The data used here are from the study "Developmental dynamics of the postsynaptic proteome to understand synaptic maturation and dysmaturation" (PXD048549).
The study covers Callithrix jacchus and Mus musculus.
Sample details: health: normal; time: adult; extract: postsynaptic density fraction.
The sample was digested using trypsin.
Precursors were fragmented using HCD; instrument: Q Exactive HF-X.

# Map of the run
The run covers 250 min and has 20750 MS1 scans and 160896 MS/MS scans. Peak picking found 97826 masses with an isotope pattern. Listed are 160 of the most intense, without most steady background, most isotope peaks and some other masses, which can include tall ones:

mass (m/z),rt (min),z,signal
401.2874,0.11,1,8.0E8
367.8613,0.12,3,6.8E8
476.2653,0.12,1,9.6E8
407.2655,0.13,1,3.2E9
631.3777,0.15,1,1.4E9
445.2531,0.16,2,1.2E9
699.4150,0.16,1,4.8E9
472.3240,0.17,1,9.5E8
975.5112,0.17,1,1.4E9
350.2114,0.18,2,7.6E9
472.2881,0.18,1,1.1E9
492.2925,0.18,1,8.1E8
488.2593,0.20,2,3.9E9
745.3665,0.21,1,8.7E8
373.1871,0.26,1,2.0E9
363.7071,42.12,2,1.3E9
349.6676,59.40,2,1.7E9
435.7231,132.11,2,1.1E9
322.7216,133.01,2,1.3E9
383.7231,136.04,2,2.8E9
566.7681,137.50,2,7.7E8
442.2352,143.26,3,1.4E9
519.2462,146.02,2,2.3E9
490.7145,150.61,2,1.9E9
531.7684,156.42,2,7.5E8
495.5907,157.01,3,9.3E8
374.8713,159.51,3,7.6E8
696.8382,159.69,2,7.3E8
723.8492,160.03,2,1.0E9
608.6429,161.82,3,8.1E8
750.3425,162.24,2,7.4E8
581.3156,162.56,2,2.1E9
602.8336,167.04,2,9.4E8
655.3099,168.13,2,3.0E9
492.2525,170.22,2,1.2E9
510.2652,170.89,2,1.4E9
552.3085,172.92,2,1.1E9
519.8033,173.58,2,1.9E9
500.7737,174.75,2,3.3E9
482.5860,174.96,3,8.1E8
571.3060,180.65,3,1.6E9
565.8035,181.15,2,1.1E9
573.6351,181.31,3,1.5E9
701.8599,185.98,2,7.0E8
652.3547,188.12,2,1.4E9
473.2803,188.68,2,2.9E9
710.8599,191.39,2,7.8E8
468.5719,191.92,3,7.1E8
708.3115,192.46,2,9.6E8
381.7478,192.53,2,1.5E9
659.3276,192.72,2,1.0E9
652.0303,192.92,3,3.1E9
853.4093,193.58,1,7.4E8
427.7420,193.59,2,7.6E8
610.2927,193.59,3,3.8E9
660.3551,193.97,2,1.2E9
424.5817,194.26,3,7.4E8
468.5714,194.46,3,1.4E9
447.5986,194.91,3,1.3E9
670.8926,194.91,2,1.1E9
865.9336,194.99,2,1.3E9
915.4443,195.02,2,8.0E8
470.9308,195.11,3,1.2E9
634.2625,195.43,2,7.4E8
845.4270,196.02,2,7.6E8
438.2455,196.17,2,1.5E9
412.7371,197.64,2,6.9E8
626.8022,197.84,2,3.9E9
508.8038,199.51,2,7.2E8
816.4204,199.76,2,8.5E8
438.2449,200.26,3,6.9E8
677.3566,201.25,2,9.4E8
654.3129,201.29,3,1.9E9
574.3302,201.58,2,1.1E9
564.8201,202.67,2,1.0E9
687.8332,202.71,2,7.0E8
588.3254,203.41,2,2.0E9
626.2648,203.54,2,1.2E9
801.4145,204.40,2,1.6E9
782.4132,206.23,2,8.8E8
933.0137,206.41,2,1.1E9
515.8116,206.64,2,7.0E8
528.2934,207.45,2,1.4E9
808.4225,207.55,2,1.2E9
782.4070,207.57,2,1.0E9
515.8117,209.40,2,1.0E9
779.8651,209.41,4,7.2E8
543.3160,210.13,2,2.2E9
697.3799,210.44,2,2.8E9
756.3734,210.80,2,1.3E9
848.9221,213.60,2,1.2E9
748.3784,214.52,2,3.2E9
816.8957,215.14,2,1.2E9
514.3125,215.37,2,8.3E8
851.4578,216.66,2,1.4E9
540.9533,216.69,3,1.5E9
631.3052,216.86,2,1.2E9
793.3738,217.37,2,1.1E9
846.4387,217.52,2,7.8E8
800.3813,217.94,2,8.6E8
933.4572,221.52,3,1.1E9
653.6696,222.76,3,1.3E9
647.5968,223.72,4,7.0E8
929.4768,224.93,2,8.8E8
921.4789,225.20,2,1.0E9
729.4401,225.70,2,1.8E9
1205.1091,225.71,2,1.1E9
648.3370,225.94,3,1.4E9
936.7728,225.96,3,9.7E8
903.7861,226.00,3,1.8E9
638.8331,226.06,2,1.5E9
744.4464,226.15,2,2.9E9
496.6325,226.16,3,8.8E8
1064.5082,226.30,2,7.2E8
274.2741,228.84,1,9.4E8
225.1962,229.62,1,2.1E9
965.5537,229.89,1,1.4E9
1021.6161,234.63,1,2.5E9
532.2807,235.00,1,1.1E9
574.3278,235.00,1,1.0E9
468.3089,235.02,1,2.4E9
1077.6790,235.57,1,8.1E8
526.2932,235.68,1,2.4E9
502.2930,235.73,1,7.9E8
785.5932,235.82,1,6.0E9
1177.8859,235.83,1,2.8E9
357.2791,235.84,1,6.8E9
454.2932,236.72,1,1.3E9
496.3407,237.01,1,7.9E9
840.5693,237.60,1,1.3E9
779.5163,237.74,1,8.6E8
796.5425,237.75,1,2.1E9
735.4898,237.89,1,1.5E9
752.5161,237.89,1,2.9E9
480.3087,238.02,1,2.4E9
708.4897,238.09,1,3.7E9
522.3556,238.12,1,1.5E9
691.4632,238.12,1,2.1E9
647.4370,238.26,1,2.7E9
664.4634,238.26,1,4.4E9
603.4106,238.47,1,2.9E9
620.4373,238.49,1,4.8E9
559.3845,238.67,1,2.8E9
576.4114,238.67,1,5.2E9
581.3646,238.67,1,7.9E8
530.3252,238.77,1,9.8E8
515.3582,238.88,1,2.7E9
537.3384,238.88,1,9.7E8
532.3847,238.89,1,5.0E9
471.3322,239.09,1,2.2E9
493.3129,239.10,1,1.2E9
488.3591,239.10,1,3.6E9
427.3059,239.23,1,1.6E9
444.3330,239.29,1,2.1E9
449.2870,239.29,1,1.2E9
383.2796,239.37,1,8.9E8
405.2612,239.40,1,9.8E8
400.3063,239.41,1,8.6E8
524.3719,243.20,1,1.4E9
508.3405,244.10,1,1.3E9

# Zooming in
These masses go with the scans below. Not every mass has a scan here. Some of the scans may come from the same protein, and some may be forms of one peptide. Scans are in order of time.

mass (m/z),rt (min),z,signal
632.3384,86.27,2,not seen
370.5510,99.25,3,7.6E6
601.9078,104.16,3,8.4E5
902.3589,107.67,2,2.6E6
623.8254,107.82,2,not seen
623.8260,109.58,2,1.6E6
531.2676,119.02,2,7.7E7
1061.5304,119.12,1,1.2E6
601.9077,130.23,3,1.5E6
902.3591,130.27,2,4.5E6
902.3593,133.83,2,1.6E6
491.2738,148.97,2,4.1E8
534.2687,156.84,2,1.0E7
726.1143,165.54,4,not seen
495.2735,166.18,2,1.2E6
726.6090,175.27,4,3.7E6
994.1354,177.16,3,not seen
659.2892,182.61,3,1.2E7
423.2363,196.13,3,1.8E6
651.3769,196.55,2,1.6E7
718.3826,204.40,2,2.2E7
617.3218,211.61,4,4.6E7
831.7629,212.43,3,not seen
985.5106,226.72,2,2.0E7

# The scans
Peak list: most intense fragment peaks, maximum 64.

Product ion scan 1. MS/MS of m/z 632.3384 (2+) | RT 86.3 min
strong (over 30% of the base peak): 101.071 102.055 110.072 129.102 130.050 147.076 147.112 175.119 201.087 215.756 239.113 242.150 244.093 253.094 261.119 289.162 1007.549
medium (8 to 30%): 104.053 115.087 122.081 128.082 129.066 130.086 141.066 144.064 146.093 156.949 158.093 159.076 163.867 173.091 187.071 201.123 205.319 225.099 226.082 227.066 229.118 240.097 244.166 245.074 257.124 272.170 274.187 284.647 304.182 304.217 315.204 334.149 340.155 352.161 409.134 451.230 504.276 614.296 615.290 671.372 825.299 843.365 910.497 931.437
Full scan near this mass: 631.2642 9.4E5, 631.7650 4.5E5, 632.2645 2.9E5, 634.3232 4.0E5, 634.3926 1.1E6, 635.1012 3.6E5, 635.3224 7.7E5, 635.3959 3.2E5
Rank 1: QQPPAAPTSAPAK 99%
Peak annotations: 129.10 y1-18 | 101.07 a1 | 147.11 y1 | 1007.55 y11 | 239.11 b2-18 | 671.37 y7 | 240.10 b2-17 | 910.50 y10 | 504.28 y11^2+ | 201.12 y2-17 | 257.12 b2 | 451.23 b4 | 315.20 y3 | 130.09 y1-17

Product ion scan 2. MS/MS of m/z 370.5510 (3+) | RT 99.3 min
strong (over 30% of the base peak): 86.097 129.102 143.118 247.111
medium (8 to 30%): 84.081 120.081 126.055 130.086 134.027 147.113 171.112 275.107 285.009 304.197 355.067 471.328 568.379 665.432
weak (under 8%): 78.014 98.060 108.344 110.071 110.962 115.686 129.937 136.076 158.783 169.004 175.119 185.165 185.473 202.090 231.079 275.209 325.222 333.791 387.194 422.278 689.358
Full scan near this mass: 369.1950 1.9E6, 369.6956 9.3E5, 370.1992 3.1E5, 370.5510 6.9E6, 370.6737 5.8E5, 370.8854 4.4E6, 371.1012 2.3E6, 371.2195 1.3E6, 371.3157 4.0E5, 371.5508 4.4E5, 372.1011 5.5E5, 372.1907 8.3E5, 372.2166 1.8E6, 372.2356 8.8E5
Rank 1: AVLC(+58.01)PPPVKK 99%
Peak annotations: 143.12 a2 | 86.10 immonium L/I | 247.11 LC(+58.01)-28 internal | 129.10 y1-18 | 665.43 y6 | 568.38 y5 | 84.08 immonium K-17 | 171.11 b2 | 471.33 y4 | 275.11 LC(+58.01) internal | 147.11 y1 | 130.09 y1-17 | 325.22 PVK internal | 422.28 PPVK internal | 275.21 y2

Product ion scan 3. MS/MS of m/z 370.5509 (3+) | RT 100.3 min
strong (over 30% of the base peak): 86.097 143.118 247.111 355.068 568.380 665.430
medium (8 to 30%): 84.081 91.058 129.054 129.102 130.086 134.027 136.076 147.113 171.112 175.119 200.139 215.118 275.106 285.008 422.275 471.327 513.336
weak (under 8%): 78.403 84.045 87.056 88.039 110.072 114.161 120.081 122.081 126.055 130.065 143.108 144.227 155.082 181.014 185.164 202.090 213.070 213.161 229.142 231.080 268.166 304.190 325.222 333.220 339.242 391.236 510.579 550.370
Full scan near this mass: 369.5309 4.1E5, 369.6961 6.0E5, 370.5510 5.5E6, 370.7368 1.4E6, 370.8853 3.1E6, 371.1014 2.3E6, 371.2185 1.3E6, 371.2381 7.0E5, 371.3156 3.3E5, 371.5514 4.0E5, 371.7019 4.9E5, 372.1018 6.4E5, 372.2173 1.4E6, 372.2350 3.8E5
The same precursor as scan 2. Shared peaks include that scan's b2, y1, y4, y5 and y6.
Rank 1: AVLC(+58.01)PPPVKK 99%
Peak annotations: 143.12 a2 | 86.10 immonium L/I | 247.11 LC(+58.01)-28 internal | 665.43 y6 | 568.38 y5 | 129.10 y1-18 | 171.11 b2 | 84.08 immonium K-17 | 147.11 y1 | 275.11 LC(+58.01) internal | 130.09 y1-17 | 471.33 y4 | 422.28 PPVK internal | 333.22 y6^2+ | 185.16 VL-28 internal | 213.16 VL internal | 325.22 PVK internal

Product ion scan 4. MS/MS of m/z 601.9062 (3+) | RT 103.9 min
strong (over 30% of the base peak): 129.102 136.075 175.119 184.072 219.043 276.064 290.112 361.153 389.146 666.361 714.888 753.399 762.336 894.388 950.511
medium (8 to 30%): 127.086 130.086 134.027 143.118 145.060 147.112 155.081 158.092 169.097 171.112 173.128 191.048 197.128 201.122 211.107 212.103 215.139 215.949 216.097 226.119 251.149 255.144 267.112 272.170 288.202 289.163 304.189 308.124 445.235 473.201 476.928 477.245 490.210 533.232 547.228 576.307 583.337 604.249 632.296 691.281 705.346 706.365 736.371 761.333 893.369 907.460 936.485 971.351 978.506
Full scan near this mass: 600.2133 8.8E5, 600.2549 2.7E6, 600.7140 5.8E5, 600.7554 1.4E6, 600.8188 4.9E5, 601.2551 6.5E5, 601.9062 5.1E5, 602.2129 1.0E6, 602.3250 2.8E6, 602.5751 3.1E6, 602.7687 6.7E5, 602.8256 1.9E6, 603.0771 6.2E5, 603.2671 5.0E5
Rank 1: GPGDGAEEEEAASGGPGC(+58.01)R 90%
Peak annotations: 175.12 y1 | 604.25 y6 | 691.28 y7 | 155.08 b2 | 127.09 a2 | 971.35 b10 | 212.10 b3 | 547.23 y5 | 158.09 y1-17 | 490.21 y4

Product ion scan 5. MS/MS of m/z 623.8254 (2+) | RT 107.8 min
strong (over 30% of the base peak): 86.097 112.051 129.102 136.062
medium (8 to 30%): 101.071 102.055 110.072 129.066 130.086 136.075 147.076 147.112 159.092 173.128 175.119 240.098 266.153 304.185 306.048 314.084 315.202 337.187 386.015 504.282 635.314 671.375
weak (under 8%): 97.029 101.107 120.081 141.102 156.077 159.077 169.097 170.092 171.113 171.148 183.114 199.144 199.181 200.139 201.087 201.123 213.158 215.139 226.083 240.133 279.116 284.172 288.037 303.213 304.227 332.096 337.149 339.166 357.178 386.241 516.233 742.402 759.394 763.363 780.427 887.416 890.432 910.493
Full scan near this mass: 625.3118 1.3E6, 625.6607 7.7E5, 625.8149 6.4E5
Relative to scan 1, the neutral mass is about 17.03 Da lighter. Shared peaks include that scan's y1, y3, y7, y10 and y11^2+. Moved by the same mass: scan 1's b2 to 240.10.
Rank 1: (-17.03)-QQPPAAPTSAPAK 99%
Peak annotations: 129.10 y1-18 | 504.28 y11^2+ | 147.11 y1 | 671.38 y7 | 130.09 y1-17 | 315.20 y3 | 101.07 immonium Q | 240.10 b2 | 742.40 y8 | 910.49 y10 | 201.12 y2-17 | 337.15 b3 | 101.11 immonium K | 200.14 y2-18 | 386.24 y4

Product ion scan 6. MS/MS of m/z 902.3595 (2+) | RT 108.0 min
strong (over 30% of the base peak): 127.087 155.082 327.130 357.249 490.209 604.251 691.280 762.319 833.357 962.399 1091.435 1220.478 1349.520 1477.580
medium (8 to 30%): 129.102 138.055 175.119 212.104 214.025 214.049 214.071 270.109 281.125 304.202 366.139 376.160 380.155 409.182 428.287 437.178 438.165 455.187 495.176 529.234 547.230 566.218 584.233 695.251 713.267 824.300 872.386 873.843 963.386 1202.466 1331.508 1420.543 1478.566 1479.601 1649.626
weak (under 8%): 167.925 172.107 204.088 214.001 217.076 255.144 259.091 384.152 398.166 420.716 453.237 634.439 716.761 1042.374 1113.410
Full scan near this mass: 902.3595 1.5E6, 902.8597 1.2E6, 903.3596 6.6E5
The same neutral mass as scan 4, in a different charge state, but 4 min later. Recurring here: that scan's b2, b3, y1, y4, y5, y6 and y7.
Rank 1: GPGDGAEEEEAASGGPGC(+58.01)R 99%
Peak annotations: 691.28 y7 | 327.13 b4 | 1091.44 y11 | 833.36 y9 | 1220.48 y12 | 762.32 y8 | 962.40 y10 | 1349.52 y13 | 1477.58 y15 | 127.09 a2 | 604.25 y6 | 155.08 b2 | 490.21 y4 | 270.11 PGD internal | 175.12 y1 | 547.23 y5 | 212.10 b3 | 437.18 b6-18 | 584.23 b7 | 1420.54 y14 | 1649.63 y17 | 455.19 b6 | 366.14 b5-18 | 713.27 b8 | 566.22 b7-18 | 695.25 b8-18 | 824.30 b9-18 | 1331.51 y13-18 | 1202.47 y12-18 | 873.84 y18^2+ | 398.17 PGDGA internal | 259.09 EE internal | 384.15 b5

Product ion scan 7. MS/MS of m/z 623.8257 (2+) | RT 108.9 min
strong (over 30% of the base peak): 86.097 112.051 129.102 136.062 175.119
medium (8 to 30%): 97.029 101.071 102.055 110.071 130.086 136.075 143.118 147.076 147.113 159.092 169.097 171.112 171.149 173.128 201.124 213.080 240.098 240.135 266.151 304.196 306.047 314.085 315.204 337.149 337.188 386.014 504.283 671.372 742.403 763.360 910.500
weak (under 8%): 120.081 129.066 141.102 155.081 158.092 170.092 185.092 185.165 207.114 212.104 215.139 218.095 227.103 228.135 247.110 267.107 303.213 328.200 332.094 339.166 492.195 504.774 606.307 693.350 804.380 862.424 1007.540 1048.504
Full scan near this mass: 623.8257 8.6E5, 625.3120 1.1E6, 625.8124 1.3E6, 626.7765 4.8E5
The same precursor as scan 5. The peaks in common include that scan's b2, b3, y1, y3, y7, y8, y10 and y11^2+.
Rank 1: (-17.03)-QQPPAAPTSAPAK 99%
Peak annotations: 129.10 y1-18 | 671.37 y7 | 147.11 y1 | 504.28 y11^2+ | 130.09 y1-17 | 315.20 y3 | 910.50 y10 | 742.40 y8 | 101.07 immonium Q | 240.10 b2 | 337.15 b3 | 201.12 y2-17 | 212.10 a2 | 1007.54 y11

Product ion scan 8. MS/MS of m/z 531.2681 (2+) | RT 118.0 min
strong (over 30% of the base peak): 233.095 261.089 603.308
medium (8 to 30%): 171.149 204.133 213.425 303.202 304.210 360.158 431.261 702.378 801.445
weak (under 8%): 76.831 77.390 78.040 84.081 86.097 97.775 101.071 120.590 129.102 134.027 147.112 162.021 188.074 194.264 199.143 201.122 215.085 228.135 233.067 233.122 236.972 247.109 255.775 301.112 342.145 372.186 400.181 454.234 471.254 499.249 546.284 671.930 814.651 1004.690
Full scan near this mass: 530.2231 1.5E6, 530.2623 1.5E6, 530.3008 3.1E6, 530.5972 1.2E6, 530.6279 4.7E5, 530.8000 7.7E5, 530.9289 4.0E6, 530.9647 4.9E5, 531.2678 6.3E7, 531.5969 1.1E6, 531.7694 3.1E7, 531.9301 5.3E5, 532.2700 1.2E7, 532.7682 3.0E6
Rank 1: C(+58.01)VVVGDGAVGK 99%
Peak annotations: 233.10 a2 | 261.09 b2 | 603.31 y7 | 702.38 y8 | 360.16 b3 | 801.45 y9 | 171.15 VV-28 internal | 204.13 y2 | 431.26 y5 | 303.20 y3 | 199.14 VV internal | 134.03 a1 | 129.10 y1-18 | 301.11 GDGA internal | 84.08 immonium K-17 | 546.28 y6 | 342.15 b3-18 | 228.14 GAV internal | 147.11 y1

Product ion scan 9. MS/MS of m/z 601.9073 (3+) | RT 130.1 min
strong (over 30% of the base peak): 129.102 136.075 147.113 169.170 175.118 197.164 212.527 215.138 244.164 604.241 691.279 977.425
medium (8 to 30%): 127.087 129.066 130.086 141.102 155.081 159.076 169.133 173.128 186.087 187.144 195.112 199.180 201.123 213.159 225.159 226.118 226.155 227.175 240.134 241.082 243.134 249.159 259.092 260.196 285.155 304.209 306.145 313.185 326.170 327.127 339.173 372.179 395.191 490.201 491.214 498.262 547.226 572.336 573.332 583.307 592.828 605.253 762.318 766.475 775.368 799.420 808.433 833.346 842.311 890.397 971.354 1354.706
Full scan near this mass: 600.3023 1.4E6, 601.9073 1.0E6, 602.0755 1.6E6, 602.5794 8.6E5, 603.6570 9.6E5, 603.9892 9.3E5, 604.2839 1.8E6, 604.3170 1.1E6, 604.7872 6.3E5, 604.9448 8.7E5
The same precursor as scan 4, but 26 min later. Shared peaks include that scan's b2, b10, y1, y4, y5, y6 and y7.
Rank 1: GPGDGAEEEEAASGGPGC(+58.01)R 99%
Peak annotations: 691.28 y7 | 175.12 y1 | 604.24 y6 | 547.23 y5 | 490.20 y4 | 971.35 b10 | 762.32 y8 | 155.08 b2 | 842.31 b9 | 127.09 a2 | 327.13 b4 | 833.35 y9

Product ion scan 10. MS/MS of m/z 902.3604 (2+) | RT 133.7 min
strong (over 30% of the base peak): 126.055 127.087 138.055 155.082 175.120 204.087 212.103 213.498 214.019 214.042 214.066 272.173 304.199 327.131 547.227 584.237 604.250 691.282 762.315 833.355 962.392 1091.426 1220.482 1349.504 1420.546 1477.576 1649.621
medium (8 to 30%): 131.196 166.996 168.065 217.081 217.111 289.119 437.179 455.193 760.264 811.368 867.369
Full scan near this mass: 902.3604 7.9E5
Same precursor as scan 6, but 26 min later. Shared peaks include scan 6's y9, y10, y11, y12, y13, y14, y15 and y17.
Rank 1: GPGDGAEEEEAASGGPGC(+58.01)R 99%
Peak annotations: 327.13 b4 | 691.28 y7 | 127.09 a2 | 833.36 y9 | 1091.43 y11 | 1220.48 y12 | 762.32 y8 | 155.08 b2 | 604.25 y6 | 1477.58 y15 | 212.10 b3 | 962.39 y10 | 1649.62 y17 | 175.12 y1 | 547.23 y5 | 1420.55 y14 | 584.24 b7 | 1349.50 y13 | 437.18 b6-18 | 455.19 b6

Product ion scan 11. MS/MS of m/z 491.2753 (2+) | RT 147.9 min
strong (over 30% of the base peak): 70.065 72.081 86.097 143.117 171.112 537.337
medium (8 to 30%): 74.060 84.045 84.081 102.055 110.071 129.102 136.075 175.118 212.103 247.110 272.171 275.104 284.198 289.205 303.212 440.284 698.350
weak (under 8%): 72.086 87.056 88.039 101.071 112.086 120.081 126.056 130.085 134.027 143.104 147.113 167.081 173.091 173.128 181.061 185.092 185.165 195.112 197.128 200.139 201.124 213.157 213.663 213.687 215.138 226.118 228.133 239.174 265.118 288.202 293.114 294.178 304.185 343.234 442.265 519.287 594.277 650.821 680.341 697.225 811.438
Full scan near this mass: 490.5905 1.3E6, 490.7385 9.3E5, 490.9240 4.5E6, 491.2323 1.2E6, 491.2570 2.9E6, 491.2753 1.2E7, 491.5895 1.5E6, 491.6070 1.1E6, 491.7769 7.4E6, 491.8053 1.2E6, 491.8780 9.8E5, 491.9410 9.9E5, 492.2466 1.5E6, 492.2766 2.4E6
Compared with scan 3, the neutral mass is about 128.09 Da lighter. The peaks in common include that scan's b2 and y1. Moved by the same mass: that scan's y4 to 343.23 (y3 here), y5 to 440.28 (y4 here), y6 to 537.34 (y5 here).
Rank 1: AVLC(+58.01)PPPVK 99%
Peak annotations: 143.12 a2 | 86.10 immonium L/I | 72.08 immonium V | 171.11 b2 | 537.34 y5 | 70.07 immonium P | 247.11 LC(+58.01)-28 internal | 440.28 y4 | 275.10 LC(+58.01) internal | 129.10 y1-18 | 284.20 b3 | 84.08 immonium K-17 | 698.35 y6 | 343.23 y3 | 147.11 y1 | 130.09 y1-17 | 811.44 y7 | 197.13 PV internal | 294.18 PPV internal | 195.11 PP internal

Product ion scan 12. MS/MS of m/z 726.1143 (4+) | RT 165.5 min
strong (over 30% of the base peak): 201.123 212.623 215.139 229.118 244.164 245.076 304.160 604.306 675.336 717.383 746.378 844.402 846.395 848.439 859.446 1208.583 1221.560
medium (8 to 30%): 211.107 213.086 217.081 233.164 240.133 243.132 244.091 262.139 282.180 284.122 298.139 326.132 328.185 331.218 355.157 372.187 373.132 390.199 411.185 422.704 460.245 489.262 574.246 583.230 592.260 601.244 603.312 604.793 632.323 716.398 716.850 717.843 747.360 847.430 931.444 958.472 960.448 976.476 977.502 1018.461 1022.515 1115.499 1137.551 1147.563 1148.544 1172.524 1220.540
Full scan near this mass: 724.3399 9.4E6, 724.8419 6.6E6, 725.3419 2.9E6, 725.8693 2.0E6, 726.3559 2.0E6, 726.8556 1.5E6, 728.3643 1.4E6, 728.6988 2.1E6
Rank 1: ADPALLNNHSNLKPAATGPSSPDATSEPK isolated at M+1 50%; or ADPALLNN(+0.98)HSNLKPAATGPSSPDATSEPK 15%; or ADPALLNNHSN(+0.98)LKPAATGPSSPDATSEPK 10%; or ADPALLN(+0.98)NHSNLKPAATGPSSPDATSEPK 10%
The 1 Da shift has two readings: isotope or deamidation.
Peak annotations, taking the likeliest candidate: 844.40 y8 | 244.16 y2 | 1208.58 y24-17^2+ | 747.36 y7 | 422.70 y8^2+ | 1147.56 b11 | 632.32 y6 | 282.18 PAL internal | 931.44 y9 | 1018.46 y10 | 460.25 y4 | 240.13 PAA internal | 601.24 PDATSE internal | 1172.52 y12 | 284.12 b3 | 355.16 b4

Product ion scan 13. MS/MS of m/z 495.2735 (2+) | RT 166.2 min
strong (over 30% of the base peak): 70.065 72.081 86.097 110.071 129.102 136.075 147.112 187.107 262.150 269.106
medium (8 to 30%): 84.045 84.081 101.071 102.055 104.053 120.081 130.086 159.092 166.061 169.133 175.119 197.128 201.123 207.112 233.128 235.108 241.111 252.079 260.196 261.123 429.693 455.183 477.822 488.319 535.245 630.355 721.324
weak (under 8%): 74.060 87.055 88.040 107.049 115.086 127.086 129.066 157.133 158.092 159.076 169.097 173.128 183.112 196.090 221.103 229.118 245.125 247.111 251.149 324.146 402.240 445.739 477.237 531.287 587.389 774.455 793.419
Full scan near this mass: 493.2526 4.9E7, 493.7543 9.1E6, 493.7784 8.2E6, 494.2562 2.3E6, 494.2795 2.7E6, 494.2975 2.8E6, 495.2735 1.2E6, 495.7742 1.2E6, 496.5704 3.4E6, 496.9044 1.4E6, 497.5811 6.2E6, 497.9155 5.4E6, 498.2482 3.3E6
Rank 1: VPYVELGGR 99%
Peak annotations: 86.10 immonium L/I | 70.07 immonium P | 72.08 immonium V | 136.08 immonium Y | 175.12 y1 | 84.05 immonium E-18 | 102.06 immonium E | 630.36 y6 | 197.13 b2 | 169.13 a2 | 445.74 y8^2+ | 531.29 y5 | 793.42 y7 | 158.09 y1-17 | 402.24 y4

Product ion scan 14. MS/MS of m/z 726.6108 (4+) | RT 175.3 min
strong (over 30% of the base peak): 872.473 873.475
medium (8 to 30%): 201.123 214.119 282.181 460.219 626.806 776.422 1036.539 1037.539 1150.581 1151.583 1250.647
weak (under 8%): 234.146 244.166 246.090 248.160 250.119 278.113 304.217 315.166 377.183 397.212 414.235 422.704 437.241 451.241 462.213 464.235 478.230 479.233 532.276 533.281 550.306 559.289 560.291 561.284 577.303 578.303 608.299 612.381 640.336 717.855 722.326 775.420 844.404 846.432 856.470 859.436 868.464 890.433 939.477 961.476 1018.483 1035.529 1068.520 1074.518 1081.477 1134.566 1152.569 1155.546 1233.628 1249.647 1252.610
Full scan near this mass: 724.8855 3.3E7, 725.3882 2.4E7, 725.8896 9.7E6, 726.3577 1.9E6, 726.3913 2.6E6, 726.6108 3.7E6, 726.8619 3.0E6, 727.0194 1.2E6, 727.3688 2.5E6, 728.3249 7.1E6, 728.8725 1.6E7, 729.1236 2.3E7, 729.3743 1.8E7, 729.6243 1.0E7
Rank 1: ADPALLNN(+0.98)HSNLKPAATGPSSPDATSEPK isolated at M+2 10%; or ADPALLN(+0.98)NHSNLKPAATGPSSPDATSEPK isolated at M+2 10%; or ADPALLNNHSN(+0.98)LKPAATGPSSPDATSEPK isolated at M+2 10%
Peak annotations, taking the likeliest candidate: 844.40 y8 | 577.30 b17^3+ | 244.17 y2 | 561.28 y5 | 868.46 y18-18^2+ | 422.70 y8^2+ | 1018.48 y10

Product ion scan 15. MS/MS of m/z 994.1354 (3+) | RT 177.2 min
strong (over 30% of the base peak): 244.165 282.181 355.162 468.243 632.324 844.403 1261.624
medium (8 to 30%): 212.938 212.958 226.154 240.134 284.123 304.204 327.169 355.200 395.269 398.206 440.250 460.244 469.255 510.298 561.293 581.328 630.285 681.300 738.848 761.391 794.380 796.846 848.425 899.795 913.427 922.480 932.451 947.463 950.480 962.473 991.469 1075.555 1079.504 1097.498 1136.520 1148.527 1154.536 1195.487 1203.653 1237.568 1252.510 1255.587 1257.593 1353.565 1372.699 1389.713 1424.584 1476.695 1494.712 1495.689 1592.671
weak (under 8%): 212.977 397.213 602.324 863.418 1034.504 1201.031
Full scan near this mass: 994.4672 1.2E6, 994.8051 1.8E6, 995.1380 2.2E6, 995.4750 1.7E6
Rank 1: ADPALLNNHSNLKPAATGPSS(+79.97)PDATSEPK 95%
Peak annotations: 244.17 y2 | 844.40 y8 | 468.24 b5 | 355.16 b4 | 282.18 PAL internal | 632.32 y6 | 581.33 b6 | 284.12 b3 | 1592.67 y16 | 1252.51 y12 | 226.15 y2-18 | 1195.49 y11 | 796.85 y16^2+ | 240.13 PAA internal | 1353.57 y13 | 1494.71 y16-98 | 561.29 y5 | 1154.54 y12-98 | 460.24 y4 | 1255.59 y13-98 | 327.17 a4 | 1097.50 y11-98 | 1424.58 y14 | 398.21 PAATG internal | 355.20 y3-18 | 913.43 y9-98 | 440.25 a5

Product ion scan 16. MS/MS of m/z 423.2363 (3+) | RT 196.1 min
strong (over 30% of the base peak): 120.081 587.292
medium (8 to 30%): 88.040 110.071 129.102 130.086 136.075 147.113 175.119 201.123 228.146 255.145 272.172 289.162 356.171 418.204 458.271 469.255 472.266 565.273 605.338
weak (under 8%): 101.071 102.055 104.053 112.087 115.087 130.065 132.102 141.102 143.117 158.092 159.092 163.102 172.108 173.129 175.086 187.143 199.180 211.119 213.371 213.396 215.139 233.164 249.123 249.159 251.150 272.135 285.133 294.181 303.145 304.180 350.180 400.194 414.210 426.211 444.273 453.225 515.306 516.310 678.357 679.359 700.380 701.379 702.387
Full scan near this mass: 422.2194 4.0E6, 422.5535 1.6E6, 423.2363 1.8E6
Rank 1: FHALPPFSVPR 99%
Peak annotations: 120.08 immonium F | 110.07 immonium H | 458.27 y4 | 175.12 y1 | 469.26 b4 | 356.17 b3 | 272.17 y2 | 605.34 y5 | 255.15 y2-17 | 702.39 y6 | 285.13 b2 | 158.09 y1-17 | 112.09 immonium R-17
Probably co-isolated: RAPFDLFENR, 3+, precursor 422.22. Ions: 228.15 b2 | 289.16 y2 | 418.20 y3 | 472.27 b4 | 565.27 y4 | 587.29 b5 | 678.36 y5 | 700.38 b6

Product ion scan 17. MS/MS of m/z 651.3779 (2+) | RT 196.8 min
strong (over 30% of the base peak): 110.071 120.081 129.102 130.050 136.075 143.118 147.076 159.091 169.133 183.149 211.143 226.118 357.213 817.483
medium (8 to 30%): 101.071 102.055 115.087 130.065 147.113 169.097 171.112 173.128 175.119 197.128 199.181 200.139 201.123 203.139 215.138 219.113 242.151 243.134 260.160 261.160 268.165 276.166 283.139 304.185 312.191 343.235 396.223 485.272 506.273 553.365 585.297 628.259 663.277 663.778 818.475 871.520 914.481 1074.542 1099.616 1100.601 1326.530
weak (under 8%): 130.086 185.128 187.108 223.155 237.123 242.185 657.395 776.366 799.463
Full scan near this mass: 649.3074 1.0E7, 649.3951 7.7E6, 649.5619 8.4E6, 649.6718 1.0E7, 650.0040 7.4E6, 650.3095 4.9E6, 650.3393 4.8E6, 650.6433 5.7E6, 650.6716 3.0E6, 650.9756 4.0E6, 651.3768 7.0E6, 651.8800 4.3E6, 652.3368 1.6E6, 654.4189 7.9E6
Rank 1: KLTPITYPQGLA 99%
Peak annotations: 136.08 immonium Y | 817.48 b7 | 485.27 y5 | 1099.62 b10 | 260.16 y3 | 101.07 immonium Q | 343.24 b3 | 242.15 y3-18 | 203.14 y2 | 553.37 b5 | 242.19 b2 | 185.13 y2-18 | 799.46 b7-18

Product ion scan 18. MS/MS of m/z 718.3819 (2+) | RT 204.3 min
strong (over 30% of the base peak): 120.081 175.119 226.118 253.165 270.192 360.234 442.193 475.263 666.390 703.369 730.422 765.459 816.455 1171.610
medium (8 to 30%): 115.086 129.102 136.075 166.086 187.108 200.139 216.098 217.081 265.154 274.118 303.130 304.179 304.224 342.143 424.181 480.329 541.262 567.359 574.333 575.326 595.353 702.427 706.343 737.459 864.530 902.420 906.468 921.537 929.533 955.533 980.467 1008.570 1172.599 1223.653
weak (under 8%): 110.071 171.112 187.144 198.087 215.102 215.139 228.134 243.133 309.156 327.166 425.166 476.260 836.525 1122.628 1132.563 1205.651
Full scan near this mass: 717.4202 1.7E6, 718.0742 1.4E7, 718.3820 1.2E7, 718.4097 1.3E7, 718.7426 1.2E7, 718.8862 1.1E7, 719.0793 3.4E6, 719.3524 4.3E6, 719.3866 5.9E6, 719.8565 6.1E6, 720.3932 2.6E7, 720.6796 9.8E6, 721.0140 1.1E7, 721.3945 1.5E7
Rank 1: LRPLSYPQTDVF 99%
Peak annotations: 730.42 b6 | 442.19 PQTD internal | 1171.61 b10 | 253.17 b2-17 | 120.08 immonium F | 270.19 b2 | 702.43 a6 | 567.36 b5 | 166.09 y1 | 955.53 b8 | 265.15 y2 | 136.08 immonium Y | 541.26 PQTDV internal | 480.33 b4 | 706.34 y6 | 309.16 PQT-18 internal | 327.17 PQT internal

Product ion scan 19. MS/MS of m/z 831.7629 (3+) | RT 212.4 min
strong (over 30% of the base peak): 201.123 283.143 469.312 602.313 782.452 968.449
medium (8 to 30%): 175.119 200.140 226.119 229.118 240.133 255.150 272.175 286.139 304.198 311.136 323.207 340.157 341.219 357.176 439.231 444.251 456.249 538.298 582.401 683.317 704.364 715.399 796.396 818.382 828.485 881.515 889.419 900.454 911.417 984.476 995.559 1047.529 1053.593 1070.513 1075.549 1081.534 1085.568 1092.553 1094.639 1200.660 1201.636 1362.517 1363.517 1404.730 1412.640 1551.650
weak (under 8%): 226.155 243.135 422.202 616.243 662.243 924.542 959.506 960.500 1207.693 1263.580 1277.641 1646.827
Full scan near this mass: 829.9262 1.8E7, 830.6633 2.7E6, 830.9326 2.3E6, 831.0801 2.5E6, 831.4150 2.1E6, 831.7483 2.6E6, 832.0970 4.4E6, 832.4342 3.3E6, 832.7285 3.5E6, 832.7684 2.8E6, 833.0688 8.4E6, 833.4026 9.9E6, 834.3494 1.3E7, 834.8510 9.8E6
Rank 1: ELQVAPKEEQEKLGDIC(+58.01)FSLR isolated at M+3 90%
Peak annotations: 968.45 y8 | 1081.53 y9 | 796.40 y6 | 175.12 y1 | 683.32 y5 | 911.42 y7 | 243.14 b2

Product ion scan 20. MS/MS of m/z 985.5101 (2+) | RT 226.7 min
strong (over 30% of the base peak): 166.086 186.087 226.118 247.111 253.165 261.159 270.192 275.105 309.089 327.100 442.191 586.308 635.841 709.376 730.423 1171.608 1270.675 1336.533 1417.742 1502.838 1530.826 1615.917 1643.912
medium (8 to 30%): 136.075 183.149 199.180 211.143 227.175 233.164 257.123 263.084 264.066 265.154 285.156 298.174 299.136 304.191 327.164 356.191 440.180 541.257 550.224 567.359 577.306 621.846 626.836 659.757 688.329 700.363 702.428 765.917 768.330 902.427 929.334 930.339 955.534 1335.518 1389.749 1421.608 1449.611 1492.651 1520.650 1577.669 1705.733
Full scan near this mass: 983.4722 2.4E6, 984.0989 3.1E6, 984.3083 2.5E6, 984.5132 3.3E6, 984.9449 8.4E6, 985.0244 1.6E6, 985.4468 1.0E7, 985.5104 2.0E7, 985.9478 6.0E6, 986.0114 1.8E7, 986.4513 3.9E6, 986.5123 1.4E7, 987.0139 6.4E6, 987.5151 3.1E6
Relative to scan 18, this peptide measures about 534.26 Da heavier. The peaks in common include scan 18's b2, b5, b6, b8, b10 and y1.
Rank 1: LRPLSYPQTDVFLIC(+58.01)F 99%
Peak annotations: 309.09 y2-18 | 1171.61 b10 | 327.10 y2 | 1530.83 b13 | 730.42 b6 | 1270.68 b11 | 1417.74 b12 | 275.11 IC(+58.01) internal | 586.31 b10^2+ | 442.19 PQTD internal | 270.19 b2 | 253.17 b2-17 | 635.84 b11^2+ | 247.11 IC(+58.01)-28 internal | 1502.84 a13 | 709.38 b12^2+ | 1615.92 a14 | 166.09 y1 | 226.12 PQ internal | 1643.91 b14 | 261.16 FL internal | 1389.75 a12 | 702.43 a6 | 955.53 b8 | 211.14 PL internal | 136.08 immonium Y | 765.92 b13^2+ | 567.36 b5 | 183.15 PL-28 internal | 199.18 LI-28 internal | 233.16 FL-28 internal | 541.26 PQTDV internal | 227.18 LI internal | 440.18 y3 | 688.33 PQTDVF internal | 626.84 b11-18^2+ | 577.31 b10-18^2+ | 298.17 PLS internal | 700.36 b12-18^2+ | 327.16 PQT internal

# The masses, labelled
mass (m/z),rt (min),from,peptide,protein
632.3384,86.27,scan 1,QQPPAAPTSAPAK,CEND1
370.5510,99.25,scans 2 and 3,AVLC(+58.01)PPPVKK,Rac1 (or a close relative)
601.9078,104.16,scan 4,GPGDGAEEEEAASGGPGC(+58.01)R,CEND1
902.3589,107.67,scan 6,GPGDGAEEEEAASGGPGC(+58.01)R,CEND1
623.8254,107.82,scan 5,(-17.03)-QQPPAAPTSAPAK,CEND1
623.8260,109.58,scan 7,(-17.03)-QQPPAAPTSAPAK,CEND1
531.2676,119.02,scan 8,C(+58.01)VVVGDGAVGK,Rac1 (or a close relative)
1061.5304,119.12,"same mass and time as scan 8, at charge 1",C(+58.01)VVVGDGAVGK,Rac1 (or a close relative)
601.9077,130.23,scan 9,GPGDGAEEEEAASGGPGC(+58.01)R,CEND1
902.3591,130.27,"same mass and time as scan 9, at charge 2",GPGDGAEEEEAASGGPGC(+58.01)R,CEND1
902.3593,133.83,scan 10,GPGDGAEEEEAASGGPGC(+58.01)R,CEND1
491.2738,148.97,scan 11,AVLC(+58.01)PPPVK,Rac1 (or a close relative)
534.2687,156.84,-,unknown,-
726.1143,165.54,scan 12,ADPALLNNHSNLKPAATGPSSPDATSEPK isolated at M+1 (uncertain),CEND1
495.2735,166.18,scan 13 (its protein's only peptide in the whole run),VPYVELGGR,Syt5 (rests on one peptide)
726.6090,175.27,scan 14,ADPALLNN(+0.98)HSNLKPAATGPSSPDATSEPK isolated at M+2 (only a guess),"CEND1, if the peptide is right"
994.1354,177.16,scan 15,ADPALLNNHSNLKPAATGPSS(+79.97)PDATSEPK,CEND1
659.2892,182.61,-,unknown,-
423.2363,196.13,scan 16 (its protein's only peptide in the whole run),FHALPPFSVPR,PITPNM2 (rests on one peptide)
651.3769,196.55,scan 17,KLTPITYPQGLA,Rac1
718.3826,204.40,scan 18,LRPLSYPQTDVF,Rac1 (or a close relative)
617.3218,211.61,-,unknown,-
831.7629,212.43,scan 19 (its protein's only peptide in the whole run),ELQVAPKEEQEKLGDIC(+58.01)FSLR isolated at M+3,Syt5 (rests on one peptide)
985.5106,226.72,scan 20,LRPLSYPQTDVFLIC(+58.01)F,Rac1 (or a close relative)

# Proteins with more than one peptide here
- Scans 1, 4, 5, 6, 7, 9, 10, 12 and 15: 3 peptides of Cell cycle exit and neuronal differentiation 1 (CEND1, F6RVN1). These scans cover residues 49-109 of its 144 residues. Scan 14 may belong here too.
- Scans 2, 3, 8, 11, 17, 18 and 20: 6 peptides of Ras-related C3 botulinum toxin substrate 1 (Rac1, P63001, Mus musculus). These scans cover residues 6-16, 67-82, 133-144 and 175-184 of its 192 residues. 5 of the peptides could also come from a close relative.
- Scans 13 and 19: 2 peptides of Synaptotagmin-5 (Syt5, Q9R0N5, Mus musculus). These scans cover residues 181-189 and 228-248 of its 386 residues.